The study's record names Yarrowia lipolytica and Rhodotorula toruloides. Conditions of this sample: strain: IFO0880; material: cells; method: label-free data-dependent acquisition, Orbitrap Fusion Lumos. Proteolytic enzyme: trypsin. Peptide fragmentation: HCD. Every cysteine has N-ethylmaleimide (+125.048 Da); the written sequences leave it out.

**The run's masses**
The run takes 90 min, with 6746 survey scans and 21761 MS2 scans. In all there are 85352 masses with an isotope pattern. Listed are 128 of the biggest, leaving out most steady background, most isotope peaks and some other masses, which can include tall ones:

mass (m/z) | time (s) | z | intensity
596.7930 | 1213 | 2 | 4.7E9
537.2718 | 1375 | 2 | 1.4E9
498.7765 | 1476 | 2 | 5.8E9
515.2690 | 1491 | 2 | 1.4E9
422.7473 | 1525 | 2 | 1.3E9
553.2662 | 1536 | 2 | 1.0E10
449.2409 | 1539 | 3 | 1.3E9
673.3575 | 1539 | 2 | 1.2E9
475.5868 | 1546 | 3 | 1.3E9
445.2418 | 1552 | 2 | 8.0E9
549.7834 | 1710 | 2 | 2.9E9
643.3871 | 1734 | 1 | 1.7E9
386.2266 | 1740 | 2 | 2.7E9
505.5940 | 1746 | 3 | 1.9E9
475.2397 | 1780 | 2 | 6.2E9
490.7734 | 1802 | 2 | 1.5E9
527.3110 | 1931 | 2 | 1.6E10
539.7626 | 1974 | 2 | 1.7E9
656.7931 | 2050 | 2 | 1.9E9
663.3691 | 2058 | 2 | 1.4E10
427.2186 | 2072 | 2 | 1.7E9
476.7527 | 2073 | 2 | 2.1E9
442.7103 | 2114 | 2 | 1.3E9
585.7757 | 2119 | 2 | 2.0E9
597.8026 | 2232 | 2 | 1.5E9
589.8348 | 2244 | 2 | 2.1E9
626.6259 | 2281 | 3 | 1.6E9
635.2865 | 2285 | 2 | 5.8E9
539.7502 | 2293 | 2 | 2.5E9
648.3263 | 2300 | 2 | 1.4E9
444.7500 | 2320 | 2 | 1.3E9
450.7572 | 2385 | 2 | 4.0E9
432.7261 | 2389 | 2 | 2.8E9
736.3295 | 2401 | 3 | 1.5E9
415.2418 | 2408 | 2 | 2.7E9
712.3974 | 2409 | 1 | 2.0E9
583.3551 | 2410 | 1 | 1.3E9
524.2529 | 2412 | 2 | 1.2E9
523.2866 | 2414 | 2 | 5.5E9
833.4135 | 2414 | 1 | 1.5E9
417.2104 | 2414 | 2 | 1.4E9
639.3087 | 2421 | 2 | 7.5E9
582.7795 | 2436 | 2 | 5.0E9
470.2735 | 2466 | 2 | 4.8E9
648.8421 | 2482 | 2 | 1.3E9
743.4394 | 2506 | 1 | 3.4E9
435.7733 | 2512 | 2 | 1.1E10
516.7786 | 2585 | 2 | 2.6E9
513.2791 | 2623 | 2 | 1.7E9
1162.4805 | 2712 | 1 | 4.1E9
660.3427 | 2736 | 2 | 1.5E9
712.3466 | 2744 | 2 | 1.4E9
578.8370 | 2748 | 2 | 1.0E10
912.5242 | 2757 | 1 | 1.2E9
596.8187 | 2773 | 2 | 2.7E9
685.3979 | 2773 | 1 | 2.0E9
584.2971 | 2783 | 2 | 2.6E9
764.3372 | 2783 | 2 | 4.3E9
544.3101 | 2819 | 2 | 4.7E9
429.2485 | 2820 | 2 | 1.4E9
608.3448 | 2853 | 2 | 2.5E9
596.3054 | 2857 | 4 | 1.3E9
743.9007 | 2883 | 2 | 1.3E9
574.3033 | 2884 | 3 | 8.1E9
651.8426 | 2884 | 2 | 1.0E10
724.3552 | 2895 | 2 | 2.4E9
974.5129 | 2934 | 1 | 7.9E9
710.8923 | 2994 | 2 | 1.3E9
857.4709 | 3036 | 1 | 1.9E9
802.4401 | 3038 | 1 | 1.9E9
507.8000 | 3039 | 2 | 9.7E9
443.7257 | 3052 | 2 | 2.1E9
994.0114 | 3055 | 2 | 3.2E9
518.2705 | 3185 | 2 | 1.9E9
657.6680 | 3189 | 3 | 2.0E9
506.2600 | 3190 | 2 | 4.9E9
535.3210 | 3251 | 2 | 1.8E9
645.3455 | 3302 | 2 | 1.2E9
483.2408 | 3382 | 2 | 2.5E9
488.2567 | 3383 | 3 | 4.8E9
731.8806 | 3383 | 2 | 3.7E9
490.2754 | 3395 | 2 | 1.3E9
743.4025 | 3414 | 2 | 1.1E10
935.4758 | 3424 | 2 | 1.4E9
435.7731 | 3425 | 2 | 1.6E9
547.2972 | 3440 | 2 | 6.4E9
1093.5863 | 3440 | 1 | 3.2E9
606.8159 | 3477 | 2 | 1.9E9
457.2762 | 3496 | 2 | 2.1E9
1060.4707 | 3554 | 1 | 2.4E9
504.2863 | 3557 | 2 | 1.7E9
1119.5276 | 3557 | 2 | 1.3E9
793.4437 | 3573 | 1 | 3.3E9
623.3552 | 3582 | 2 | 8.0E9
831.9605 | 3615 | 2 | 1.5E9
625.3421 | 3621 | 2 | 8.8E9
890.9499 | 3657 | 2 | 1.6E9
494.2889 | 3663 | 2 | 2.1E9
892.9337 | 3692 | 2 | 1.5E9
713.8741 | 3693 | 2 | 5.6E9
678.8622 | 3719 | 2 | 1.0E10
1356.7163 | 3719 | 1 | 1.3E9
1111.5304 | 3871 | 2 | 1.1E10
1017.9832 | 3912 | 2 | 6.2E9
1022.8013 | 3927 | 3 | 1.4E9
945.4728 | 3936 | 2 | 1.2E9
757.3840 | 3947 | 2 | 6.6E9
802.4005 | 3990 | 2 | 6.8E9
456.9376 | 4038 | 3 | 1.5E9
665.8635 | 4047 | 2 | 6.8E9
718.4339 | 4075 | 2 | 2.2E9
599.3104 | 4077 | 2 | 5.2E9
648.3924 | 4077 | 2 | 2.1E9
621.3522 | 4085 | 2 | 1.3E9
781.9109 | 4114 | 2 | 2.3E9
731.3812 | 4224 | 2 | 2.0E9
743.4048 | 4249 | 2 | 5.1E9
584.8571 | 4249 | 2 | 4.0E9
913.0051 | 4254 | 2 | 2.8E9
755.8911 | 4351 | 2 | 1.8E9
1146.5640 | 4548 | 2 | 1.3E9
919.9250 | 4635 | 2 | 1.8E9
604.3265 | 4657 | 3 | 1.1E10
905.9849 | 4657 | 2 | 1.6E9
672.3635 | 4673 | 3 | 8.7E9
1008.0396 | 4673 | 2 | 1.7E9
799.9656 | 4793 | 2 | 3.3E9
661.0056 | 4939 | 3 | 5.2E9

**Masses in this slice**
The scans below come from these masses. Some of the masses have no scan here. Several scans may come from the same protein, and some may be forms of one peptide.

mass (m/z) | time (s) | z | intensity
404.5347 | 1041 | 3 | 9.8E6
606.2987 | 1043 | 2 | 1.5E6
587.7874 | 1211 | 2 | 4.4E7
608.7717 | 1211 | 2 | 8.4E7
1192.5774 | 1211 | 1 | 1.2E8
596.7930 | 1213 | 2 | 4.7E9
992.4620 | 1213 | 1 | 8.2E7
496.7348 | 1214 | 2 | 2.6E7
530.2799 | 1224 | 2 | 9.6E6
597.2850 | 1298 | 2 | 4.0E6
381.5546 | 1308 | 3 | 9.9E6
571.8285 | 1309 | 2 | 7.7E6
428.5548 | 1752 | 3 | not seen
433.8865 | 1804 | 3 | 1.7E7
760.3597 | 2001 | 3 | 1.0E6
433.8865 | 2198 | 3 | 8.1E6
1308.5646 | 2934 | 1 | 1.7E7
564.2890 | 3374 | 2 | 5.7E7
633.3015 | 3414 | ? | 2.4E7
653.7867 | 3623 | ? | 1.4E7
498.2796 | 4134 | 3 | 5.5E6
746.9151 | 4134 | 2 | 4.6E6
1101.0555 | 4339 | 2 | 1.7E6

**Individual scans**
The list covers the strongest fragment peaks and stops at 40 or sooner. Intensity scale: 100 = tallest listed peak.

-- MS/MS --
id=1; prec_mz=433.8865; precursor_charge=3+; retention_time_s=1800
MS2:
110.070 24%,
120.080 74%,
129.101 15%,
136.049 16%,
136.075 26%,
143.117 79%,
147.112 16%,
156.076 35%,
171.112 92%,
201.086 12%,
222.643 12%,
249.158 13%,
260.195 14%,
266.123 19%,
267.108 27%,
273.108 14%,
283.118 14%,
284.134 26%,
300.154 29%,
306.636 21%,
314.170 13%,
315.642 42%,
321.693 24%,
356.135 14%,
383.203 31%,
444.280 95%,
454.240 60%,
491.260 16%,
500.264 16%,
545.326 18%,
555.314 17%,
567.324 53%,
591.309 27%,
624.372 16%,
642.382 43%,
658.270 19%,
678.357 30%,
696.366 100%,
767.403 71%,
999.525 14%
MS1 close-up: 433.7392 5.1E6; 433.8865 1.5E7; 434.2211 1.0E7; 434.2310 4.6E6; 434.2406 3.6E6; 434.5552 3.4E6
First choice: FH(ox)HGYPTPSLK, probability 75%; anything else, probability 25%
Annotated peaks:
- immonium H, 110.070
- immonium F, 120.080
- y_1-H2O, 129.101
- immonium Y, 136.075
- y_1, 147.112
- y_4++, 222.643
- y_2, 260.195
- b_2-H2O, 283.118
- y_6++, 321.693
- y_4, 444.280
- y_9-H2O++, 491.260
- y_9++, 500.264
- y_5, 545.326
- y_6-H2O, 624.372
- y_6, 642.382
- b_5, 658.270
- y_9, 999.525

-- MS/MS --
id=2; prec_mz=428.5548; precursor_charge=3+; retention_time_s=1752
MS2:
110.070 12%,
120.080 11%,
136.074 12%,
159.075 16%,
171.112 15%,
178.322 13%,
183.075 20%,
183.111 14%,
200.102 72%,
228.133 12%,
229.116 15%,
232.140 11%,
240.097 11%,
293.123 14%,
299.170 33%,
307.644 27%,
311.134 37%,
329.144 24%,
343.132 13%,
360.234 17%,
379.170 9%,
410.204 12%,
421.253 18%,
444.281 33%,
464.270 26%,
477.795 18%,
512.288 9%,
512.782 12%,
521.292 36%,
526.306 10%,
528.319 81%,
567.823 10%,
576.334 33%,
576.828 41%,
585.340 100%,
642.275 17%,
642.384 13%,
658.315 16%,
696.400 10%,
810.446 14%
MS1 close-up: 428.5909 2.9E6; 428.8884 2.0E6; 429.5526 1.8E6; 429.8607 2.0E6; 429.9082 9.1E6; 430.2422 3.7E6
First choice: FHHGYPTPSLK, probability 60%; anything else, probability 40%
Annotated peaks:
- immonium H, 110.070
- immonium F, 120.080
- immonium Y, 136.074
- y_4, 444.281
- b_5, 642.275
- y_6, 642.384

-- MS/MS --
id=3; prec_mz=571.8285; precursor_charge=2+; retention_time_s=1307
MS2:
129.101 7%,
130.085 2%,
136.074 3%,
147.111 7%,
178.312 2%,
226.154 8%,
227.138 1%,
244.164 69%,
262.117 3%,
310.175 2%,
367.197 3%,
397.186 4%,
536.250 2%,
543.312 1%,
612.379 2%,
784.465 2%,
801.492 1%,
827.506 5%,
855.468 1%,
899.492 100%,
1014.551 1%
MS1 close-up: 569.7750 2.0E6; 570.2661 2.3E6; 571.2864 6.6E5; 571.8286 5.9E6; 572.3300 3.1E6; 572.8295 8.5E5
First choice: LRTIQTADPK, probability 90%
Annotated peaks:
- y_1-H2O, 129.101
- y_1-NH3, 130.085
- y_1, 147.111
- y_2-H2O, 226.154
- y_2-NH3, 227.138
- y_2, 244.164
- b_5, 612.379
- b_7, 784.465
- y_8-H2O, 855.468
- b_8, 899.492

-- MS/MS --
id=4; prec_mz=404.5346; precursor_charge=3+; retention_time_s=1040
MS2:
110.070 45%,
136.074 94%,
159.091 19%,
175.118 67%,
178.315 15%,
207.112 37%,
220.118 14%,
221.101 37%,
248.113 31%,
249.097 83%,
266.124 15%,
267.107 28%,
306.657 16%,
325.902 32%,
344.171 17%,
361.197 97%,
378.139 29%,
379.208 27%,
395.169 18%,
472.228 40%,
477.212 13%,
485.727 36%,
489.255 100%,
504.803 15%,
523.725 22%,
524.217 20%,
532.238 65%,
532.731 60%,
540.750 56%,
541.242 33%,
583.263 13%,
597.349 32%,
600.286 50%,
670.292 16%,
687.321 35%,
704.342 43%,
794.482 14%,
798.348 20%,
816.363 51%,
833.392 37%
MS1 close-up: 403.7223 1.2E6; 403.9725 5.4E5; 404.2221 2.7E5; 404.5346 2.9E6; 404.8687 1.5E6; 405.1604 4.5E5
First choice: LQHESQQWR, probability 99%
Annotated peaks:
- immonium H, 110.070
- immonium W, 159.091
- y_1, 175.118
- int HE-H2O, 249.097
- int QH, 266.124
- int HE, 267.107
- y_2-NH3, 344.171
- y_2, 361.197
- b_3, 379.208
- int QHE, 395.169
- y_3-NH3, 472.228
- y_7-NH3++, 477.212
- y_7++, 485.727
- y_3, 489.255
- y_8-H2O++, 540.750
- y_8-NH3++, 541.242
- y_4-NH3, 600.286
- y_5-NH3, 687.321
- y_5, 704.342
- y_6-NH3, 816.363
- y_6, 833.392

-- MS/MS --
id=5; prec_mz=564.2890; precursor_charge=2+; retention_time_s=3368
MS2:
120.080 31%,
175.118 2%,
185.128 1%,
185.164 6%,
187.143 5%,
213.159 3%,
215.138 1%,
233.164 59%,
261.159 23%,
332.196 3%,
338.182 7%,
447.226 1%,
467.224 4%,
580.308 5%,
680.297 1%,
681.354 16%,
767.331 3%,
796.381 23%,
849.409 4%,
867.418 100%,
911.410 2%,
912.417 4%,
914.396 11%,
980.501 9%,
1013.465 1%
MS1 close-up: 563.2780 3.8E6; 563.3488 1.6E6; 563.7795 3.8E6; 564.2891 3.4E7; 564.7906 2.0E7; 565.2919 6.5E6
First choice: FLADTLEYR, probability 99%
Annotated peaks:
- immonium F, 120.080
- y_1, 175.118
- int LA, 185.128
- int TL-CO, 187.143
- int TL, 215.138
- a_2, 233.164
- b_2, 261.159
- b_3, 332.196
- y_2, 338.182
- b_4, 447.226
- y_3, 467.224
- y_4, 580.308
- y_5, 681.354
- y_6, 796.381
- y_7-H2O, 849.409
- y_7, 867.418
- y_8, 980.501

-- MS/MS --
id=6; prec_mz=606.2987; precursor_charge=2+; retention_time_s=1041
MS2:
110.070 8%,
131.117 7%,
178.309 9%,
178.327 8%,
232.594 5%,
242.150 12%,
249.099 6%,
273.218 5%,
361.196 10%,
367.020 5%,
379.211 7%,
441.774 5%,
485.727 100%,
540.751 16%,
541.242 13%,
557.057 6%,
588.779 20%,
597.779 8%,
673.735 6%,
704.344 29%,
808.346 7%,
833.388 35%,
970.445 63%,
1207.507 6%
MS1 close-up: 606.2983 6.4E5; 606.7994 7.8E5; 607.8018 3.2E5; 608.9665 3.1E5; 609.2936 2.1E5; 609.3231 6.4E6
The same neutral mass as scan 4, at another charge and at about the same time. The peaks in common include scan 4's b_3, y_2, y_5, y_6 and y_7++.
First choice: LQHESQQWR, probability 99%
Annotated peaks:
- immonium H, 110.070
- b_2, 242.150
- y_2, 361.196
- b_3, 379.211
- y_7++, 485.727
- y_8-H2O++, 540.751
- y_8-NH3++, 541.242
- parent-NH3++, 597.779
- y_5, 704.344
- y_6, 833.388
- y_7, 970.445

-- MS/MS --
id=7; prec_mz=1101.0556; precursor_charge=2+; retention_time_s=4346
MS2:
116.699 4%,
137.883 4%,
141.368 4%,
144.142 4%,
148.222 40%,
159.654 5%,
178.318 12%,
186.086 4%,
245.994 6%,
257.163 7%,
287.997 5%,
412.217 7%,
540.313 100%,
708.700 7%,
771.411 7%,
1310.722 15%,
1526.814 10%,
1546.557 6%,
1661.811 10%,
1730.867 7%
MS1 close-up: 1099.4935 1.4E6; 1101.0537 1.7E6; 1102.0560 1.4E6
First choice: ANVDAGFTDPLSSSSLVPPAQK, probability 60%; anything else, probability 40%
Annotated peaks:
- b_2, 186.086
- a_3, 257.163
- y_5, 540.313
- y_13, 1310.722
- y_15, 1526.814
- b_17, 1661.811
- y_17, 1730.867

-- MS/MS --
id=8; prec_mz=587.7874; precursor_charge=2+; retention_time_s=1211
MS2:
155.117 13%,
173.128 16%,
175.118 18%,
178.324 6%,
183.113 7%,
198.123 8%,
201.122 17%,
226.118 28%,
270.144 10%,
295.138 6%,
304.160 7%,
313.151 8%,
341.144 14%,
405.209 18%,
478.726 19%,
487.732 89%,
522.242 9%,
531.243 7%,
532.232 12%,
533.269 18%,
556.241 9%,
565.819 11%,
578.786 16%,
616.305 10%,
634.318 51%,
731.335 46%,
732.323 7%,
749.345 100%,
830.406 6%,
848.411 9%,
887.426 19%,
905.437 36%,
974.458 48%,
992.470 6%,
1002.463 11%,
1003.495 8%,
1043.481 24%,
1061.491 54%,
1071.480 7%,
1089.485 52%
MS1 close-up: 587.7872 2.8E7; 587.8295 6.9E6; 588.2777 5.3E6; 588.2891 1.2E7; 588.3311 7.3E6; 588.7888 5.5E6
First choice: LSS(-h2o)GVDTQTER, probability 75%; LSSGVD(-h2o)TQTER, probability 10%; anything else, probability 15%
The fragments leave the site open.
Annotated peaks (top candidate):
- a_2, 173.128
- y_1, 175.118
- b_2-H2O, 183.113
- b_2, 201.122
- int S(-h2o)GV, 226.118
- b_3, 270.144
- y_2, 304.160
- int SS(-h2o)GV, 313.151
- int S(-h2o)GVD, 341.144
- y_3, 405.209
- y_9-H2O++, 478.726
- y_9++, 487.732
- y_10-H2O++, 522.242
- y_10++, 531.243
- y_4, 533.269
- parent-H2O++, 578.786
- y_5-H2O, 616.305
- y_5, 634.318
- y_6-H2O, 731.335
- y_6-NH3, 732.323
- y_6, 749.345
- y_7-H2O, 830.406
- y_7, 848.411
- y_8-H2O, 887.426
- y_8, 905.437
- y_9, 974.458
- y_10-H2O, 1043.481
- y_10, 1061.491

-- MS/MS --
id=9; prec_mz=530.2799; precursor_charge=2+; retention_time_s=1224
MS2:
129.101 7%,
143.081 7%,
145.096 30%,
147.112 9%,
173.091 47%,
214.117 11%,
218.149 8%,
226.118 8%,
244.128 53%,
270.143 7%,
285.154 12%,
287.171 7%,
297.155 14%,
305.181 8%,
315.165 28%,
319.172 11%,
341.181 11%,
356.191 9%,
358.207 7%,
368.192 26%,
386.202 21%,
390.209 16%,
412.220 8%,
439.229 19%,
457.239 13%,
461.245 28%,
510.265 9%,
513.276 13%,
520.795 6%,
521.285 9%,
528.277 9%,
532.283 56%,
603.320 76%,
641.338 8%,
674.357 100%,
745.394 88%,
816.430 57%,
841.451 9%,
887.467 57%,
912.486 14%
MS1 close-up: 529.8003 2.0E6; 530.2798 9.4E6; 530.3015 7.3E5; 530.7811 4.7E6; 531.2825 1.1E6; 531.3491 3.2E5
First choice: TAAAAAAAAAGSR, probability 99%
Annotated peaks:
- int AA, 143.081
- a_2, 145.096
- b_2, 173.091
- int AAA, 214.117
- b_3-H2O, 226.118
- b_3, 244.128
- int AAAA, 285.154
- a_4, 287.171
- b_4-H2O, 297.155
- b_4, 315.165
- y_3, 319.172
- a_5, 358.207
- b_5-H2O, 368.192
- b_5, 386.202
- y_4, 390.209
- b_6-H2O, 439.229
- b_6, 457.239
- y_5, 461.245
- b_7-H2O, 510.265
- b_7, 528.277
- y_6, 532.283
- y_7, 603.320
- y_8, 674.357
- y_9, 745.394
- y_10, 816.430
- y_11, 887.467

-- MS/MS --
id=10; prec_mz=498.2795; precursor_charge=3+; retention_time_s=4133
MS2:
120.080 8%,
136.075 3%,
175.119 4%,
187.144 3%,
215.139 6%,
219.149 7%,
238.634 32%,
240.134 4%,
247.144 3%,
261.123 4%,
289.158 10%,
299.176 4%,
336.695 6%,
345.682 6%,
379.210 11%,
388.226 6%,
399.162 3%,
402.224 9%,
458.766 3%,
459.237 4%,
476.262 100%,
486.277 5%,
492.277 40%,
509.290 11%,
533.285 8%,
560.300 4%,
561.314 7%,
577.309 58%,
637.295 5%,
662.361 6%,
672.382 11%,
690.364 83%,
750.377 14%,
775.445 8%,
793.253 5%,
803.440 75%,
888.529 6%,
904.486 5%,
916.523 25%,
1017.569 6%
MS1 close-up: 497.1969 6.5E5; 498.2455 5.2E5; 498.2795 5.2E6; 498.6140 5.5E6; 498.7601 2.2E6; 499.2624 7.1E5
First choice: YRLGAEILTPFGR, probability 99%
Annotated peaks:
- immonium F, 120.080
- immonium Y, 136.075
- y_1, 175.119
- int LT-CO, 187.144
- int LT, 215.139
- y_4++, 238.634
- y_5++, 289.158
- y_6-H2O++, 336.695
- b_6++, 345.682
- y_3, 379.210
- b_7++, 402.224
- b_8++, 458.766
- y_4-NH3, 459.237
- y_4, 476.262
- parent-H2O+++, 492.277
- b_9++, 509.290
- b_5, 561.314
- y_5, 577.309
- y_6-H2O, 672.382
- a_7, 775.445
- b_7, 803.440
- a_8, 888.529
- b_8, 916.523
- b_9, 1017.569

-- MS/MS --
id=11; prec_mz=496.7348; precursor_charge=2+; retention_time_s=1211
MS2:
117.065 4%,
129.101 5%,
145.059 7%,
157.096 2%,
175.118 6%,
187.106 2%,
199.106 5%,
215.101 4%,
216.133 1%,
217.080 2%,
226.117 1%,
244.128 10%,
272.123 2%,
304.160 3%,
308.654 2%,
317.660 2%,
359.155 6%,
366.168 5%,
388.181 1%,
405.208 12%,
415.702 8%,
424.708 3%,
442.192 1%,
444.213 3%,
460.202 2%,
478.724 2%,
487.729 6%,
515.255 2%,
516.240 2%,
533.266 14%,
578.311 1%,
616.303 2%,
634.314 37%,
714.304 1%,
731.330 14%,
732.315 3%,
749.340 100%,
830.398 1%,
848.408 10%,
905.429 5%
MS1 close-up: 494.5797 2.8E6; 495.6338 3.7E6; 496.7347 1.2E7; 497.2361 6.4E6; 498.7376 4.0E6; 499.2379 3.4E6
First choice: SGVDTQTER, probability 99%
Annotated peaks:
- a_2, 117.065
- int GV-CO, 129.101
- b_2, 145.059
- int GV, 157.096
- y_1, 175.118
- int VD-CO, 187.106
- int VD, 215.101
- a_3, 216.133
- int DT, 217.080
- b_3-H2O, 226.117
- b_3, 244.128
- int GVD, 272.123
- y_2, 304.160
- y_5-H2O++, 308.654
- y_5++, 317.660
- b_4, 359.155
- y_6-H2O++, 366.168
- y_3-NH3, 388.181
- y_3, 405.208
- y_7-H2O++, 415.702
- y_7++, 424.708
- b_5-H2O, 442.192
- y_8-H2O++, 444.213
- b_5, 460.202
- parent-H2O++, 487.729
- y_4-H2O, 515.255
- y_4-NH3, 516.240
- y_4, 533.266
- y_5-H2O, 616.303
- y_5, 634.314
- y_6-H2O, 731.330
- y_6-NH3, 732.315
- y_6, 749.340
- y_7-H2O, 830.398
- y_7, 848.408
- y_8, 905.429

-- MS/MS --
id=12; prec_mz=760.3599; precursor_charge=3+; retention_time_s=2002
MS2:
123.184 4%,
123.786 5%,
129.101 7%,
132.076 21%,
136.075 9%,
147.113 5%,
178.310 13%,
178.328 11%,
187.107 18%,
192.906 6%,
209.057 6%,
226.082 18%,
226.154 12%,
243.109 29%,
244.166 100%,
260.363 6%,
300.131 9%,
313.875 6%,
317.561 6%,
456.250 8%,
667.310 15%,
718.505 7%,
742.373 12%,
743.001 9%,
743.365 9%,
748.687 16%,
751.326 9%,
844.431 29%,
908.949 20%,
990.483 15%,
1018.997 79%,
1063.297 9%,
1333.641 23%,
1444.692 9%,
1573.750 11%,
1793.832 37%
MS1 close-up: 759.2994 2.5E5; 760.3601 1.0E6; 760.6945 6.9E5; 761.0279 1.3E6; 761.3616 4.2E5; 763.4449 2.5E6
First choice: NQGYESNQQIRPSTGYPDPK, probability 90%
Annotated peaks:
- y_1-H2O, 129.101
- immonium Y, 136.075
- y_1, 147.113
- b_2-NH3, 226.082
- y_2-H2O, 226.154
- b_2, 243.109
- y_2, 244.166
- b_3, 300.131
- y_4, 456.250
- y_15++, 844.431
- y_16++, 908.949
- y_17++, 990.483
- y_18++, 1018.997

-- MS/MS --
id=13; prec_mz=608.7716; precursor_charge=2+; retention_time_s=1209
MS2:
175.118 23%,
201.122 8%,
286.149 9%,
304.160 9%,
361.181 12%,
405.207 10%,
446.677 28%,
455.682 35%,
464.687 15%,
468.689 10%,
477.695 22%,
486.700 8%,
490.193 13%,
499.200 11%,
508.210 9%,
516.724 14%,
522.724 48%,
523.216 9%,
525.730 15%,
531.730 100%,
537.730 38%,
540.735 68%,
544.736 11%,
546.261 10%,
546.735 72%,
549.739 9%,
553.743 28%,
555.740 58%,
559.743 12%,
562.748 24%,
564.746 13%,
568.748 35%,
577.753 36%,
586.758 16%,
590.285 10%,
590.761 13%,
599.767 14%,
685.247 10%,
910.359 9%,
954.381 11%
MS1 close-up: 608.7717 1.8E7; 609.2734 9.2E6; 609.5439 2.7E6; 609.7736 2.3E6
First choice: LSSGVDTQTER and an aluminium ion in place of three protons (+23.958 Da), position not fixed by the fragments, probability 35%; anything else, probability 65%
Annotated peaks:
- y_1, 175.118
- b_2, 201.122
- y_2-H2O, 286.149
- y_2, 304.160
- y_3, 405.207
- parent-H2O++, 599.767

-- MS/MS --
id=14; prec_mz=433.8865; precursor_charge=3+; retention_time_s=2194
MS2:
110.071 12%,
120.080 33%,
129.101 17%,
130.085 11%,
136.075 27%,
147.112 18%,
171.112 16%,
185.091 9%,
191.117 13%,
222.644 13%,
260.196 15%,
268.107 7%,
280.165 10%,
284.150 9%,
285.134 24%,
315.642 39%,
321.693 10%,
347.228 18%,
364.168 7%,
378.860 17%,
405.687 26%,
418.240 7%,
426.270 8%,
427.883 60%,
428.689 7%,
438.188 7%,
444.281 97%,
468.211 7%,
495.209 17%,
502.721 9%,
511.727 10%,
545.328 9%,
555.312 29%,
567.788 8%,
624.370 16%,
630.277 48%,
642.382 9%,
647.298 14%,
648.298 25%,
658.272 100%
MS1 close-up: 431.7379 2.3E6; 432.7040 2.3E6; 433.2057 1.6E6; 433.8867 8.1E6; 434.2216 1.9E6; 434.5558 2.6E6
First choice: FHH(ox)GYPTPSLK, probability 75%; anything else, probability 25%
Annotated peaks:
- immonium H, 110.071
- immonium F, 120.080
- y_1-H2O, 129.101
- y_1-NH3, 130.085
- immonium Y, 136.075
- y_1, 147.112
- int PS, 185.091
- y_4++, 222.644
- y_2, 260.196
- b_2, 285.134
- y_6++, 321.693
- y_3, 347.228
- y_4-H2O, 426.270
- parent-H2O+++, 427.883
- b_7++, 428.689
- b_3, 438.188
- y_4, 444.281
- b_8-H2O++, 468.211
- b_4, 495.209
- b_9-H2O++, 511.727
- y_5, 545.328
- y_10-H2O++, 567.788
- y_6-H2O, 624.370
- a_5, 630.277
- y_6, 642.382
- b_5, 658.272

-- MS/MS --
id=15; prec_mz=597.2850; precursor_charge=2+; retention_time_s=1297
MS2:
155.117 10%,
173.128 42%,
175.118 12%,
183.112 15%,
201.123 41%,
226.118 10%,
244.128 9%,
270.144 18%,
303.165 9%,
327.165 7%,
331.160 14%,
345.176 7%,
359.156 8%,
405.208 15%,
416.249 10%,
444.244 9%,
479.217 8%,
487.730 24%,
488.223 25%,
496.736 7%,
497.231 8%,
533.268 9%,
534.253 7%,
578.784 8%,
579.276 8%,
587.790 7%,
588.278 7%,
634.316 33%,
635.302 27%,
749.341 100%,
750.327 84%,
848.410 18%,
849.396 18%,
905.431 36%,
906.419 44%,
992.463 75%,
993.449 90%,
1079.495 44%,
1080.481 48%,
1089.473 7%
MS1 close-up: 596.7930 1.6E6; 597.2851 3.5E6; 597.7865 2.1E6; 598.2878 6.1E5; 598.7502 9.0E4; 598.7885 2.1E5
First choice: LSSGVDTQ(deam)TER, probability 95%
Annotated peaks:
- a_2, 173.128
- y_1, 175.118
- b_2-H2O, 183.112
- b_2, 201.123
- int SGV-H2O, 226.118
- int SGV, 244.128
- b_3-H2O, 270.144
- b_4-H2O, 327.165
- int SSGV, 331.160
- b_4, 345.176
- int SGVD, 359.156
- y_3, 405.208
- a_5, 416.249
- b_5, 444.244
- y_9-H2O++, 488.223
- y_9++, 497.231
- y_4, 534.253
- parent-H2O++, 588.278
- y_5, 635.302
- y_6, 750.327
- y_7, 849.396
- y_8, 906.419
- y_9, 993.449
- y_10, 1080.481

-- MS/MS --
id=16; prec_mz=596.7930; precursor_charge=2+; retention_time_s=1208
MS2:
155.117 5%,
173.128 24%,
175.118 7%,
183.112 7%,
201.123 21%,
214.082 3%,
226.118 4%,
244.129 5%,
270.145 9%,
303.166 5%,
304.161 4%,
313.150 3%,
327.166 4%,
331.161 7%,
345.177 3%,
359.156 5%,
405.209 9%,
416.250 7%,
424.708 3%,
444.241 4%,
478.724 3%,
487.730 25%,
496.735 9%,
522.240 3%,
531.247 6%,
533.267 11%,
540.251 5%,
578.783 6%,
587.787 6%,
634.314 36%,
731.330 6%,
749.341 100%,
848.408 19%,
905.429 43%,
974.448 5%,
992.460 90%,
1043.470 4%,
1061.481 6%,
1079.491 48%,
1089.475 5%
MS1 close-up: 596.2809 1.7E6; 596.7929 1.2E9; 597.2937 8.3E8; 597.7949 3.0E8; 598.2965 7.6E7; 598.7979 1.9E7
Against scan 15, this peptide measures about 0.98 Da lighter. Shared peaks include scan 15's b_2, b_4, b_5, y_1 and y_3. Moved by the same mass: that scan's y_4 to 533.267, y_5 to 634.314, y_6 to 749.341, y_7 to 848.408, y_8 to 905.429.
First choice: LSSGVDTQTER, probability 99%
Annotated peaks:
- a_2, 173.128
- y_1, 175.118
- b_2-H2O, 183.112
- b_2, 201.123
- int SGV-H2O, 226.118
- int SGV, 244.129
- b_3-H2O, 270.145
- y_2, 304.161
- int TQT-H2O, 313.150
- b_4-H2O, 327.166
- int TQT, 331.161
- b_4, 345.177
- int QTE, 359.156
- y_3, 405.209
- a_5, 416.250
- y_7++, 424.708
- b_5, 444.241
- y_9-H2O++, 487.730
- y_9++, 496.735
- y_10-H2O++, 531.247
- y_4, 533.267
- y_10++, 540.251
- parent-H2O++, 587.787
- y_5, 634.314
- y_6-H2O, 731.330
- y_6, 749.341
- y_7, 848.408
- y_8, 905.429
- y_9-H2O, 974.448
- y_9, 992.460
- y_10-H2O, 1061.481
- y_10, 1079.491

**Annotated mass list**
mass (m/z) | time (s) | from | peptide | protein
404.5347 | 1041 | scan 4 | LQHESQQWR | BY PROTMAP: gi|472586719|gb|EMS24238.1| regulatory subunit for Cdc7p protein kinase [Rhodosporidium toruloides NP11] gi|647398132|emb|CDR41759.1| RHTO0S06e05710g1_1 [Rhodosporidium toruloides] (A0A0K3C8N5)
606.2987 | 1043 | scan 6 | LQHESQQWR | BY PROTMAP: gi|472586719|gb|EMS24238.1| regulatory subunit for Cdc7p protein kinase [Rhodosporidium toruloides NP11] gi|647398132|emb|CDR41759.1| RHTO0S06e05710g1_1 [Rhodosporidium toruloides] (A0A0K3C8N5)
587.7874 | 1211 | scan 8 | LSS(-h2o)GVDTQTER (site uncertain) | Amine oxidase domain-containing protein (A0A2T0A0I1)
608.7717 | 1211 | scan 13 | LSSGVDTQTER with an aluminium ion in place of three protons (+23.958 Da); the site is not settled (only a guess) | Amine oxidase domain-containing protein (A0A2T0A0I1), if the peptide is right
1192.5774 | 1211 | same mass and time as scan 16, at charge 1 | LSSGVDTQTER | Amine oxidase domain-containing protein (A0A2T0A0I1)
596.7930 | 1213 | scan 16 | LSSGVDTQTER | Amine oxidase domain-containing protein (A0A2T0A0I1)
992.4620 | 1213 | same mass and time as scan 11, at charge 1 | SGVDTQTER | Amine oxidase domain-containing protein (A0A2T0A0I1)
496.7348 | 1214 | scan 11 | SGVDTQTER | Amine oxidase domain-containing protein (A0A2T0A0I1)
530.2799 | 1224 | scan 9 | TAAAAAAAAAGSR | BY PROTMAP: gi|472586719|gb|EMS24238.1| regulatory subunit for Cdc7p protein kinase [Rhodosporidium toruloides NP11] gi|647398132|emb|CDR41759.1| RHTO0S06e05710g1_1 [Rhodosporidium toruloides] (A0A0K3C8N5)
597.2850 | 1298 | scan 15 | LSSGVDTQ(deam)TER | Amine oxidase domain-containing protein (A0A2T0A0I1)
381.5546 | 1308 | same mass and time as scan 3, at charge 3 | LRTIQTADPK | Amine oxidase domain-containing protein (A0A2T0A0I1)
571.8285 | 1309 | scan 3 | LRTIQTADPK | Amine oxidase domain-containing protein (A0A2T0A0I1)
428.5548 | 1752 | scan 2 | FHHGYPTPSLK (uncertain) | Amine oxidase domain-containing protein (A0A2T0A0I1), if the peptide is right
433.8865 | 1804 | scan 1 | FH(ox)HGYPTPSLK (uncertain) | Amine oxidase domain-containing protein (A0A2T0A0I1), if the peptide is right
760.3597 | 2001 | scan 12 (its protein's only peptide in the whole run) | NQGYESNQQIRPSTGYPDPK | RHTO0S11e03400g1_1 (A0A061B8J8) (rests on one peptide)
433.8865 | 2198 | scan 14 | FHH(ox)GYPTPSLK (uncertain) | Amine oxidase domain-containing protein (A0A2T0A0I1), if the peptide is right
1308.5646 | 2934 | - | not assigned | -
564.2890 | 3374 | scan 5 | FLADTLEYR | RHTO0S02e15148g1_1 (A0A061AK32)
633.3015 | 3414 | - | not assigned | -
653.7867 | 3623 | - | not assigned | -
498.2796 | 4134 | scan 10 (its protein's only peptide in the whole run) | YRLGAEILTPFGR | Histidine phosphatase superfamily (A0A2S9ZY89) (rests on one peptide)
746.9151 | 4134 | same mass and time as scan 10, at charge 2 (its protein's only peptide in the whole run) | YRLGAEILTPFGR | Histidine phosphatase superfamily (A0A2S9ZY89) (rests on one peptide)
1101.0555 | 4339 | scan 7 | ANVDAGFTDPLSSSSLVPPAQK (uncertain) | RHTO0S02e15148g1_1 (A0A061AK32), if the peptide is right

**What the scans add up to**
- Scans 3, 8, 11, 15 and 16: 3 peptides of Amine oxidase domain-containing protein (AAT19DRAFT_10370, A0A2T0A0I1). These scans cover residues 347-367 of its 502 residues. Scans 1, 2, 13 and 14 may belong here too.
- Scans 4, 6 and 9: 2 peptides of BY PROTMAP: gi|472586719|gb|EMS24238.1| regulatory subunit for Cdc7p protein kinase [Rhodosporidium toruloides NP11] gi|647398132|emb|CDR41759.1| RHTO0S06e05710g1_1 [Rhodosporidium toruloides] (FGENESH: predicted gene_3.411, A0A0K3C8N5). These scans cover residues 77-89 and 155-163 of its 719 residues.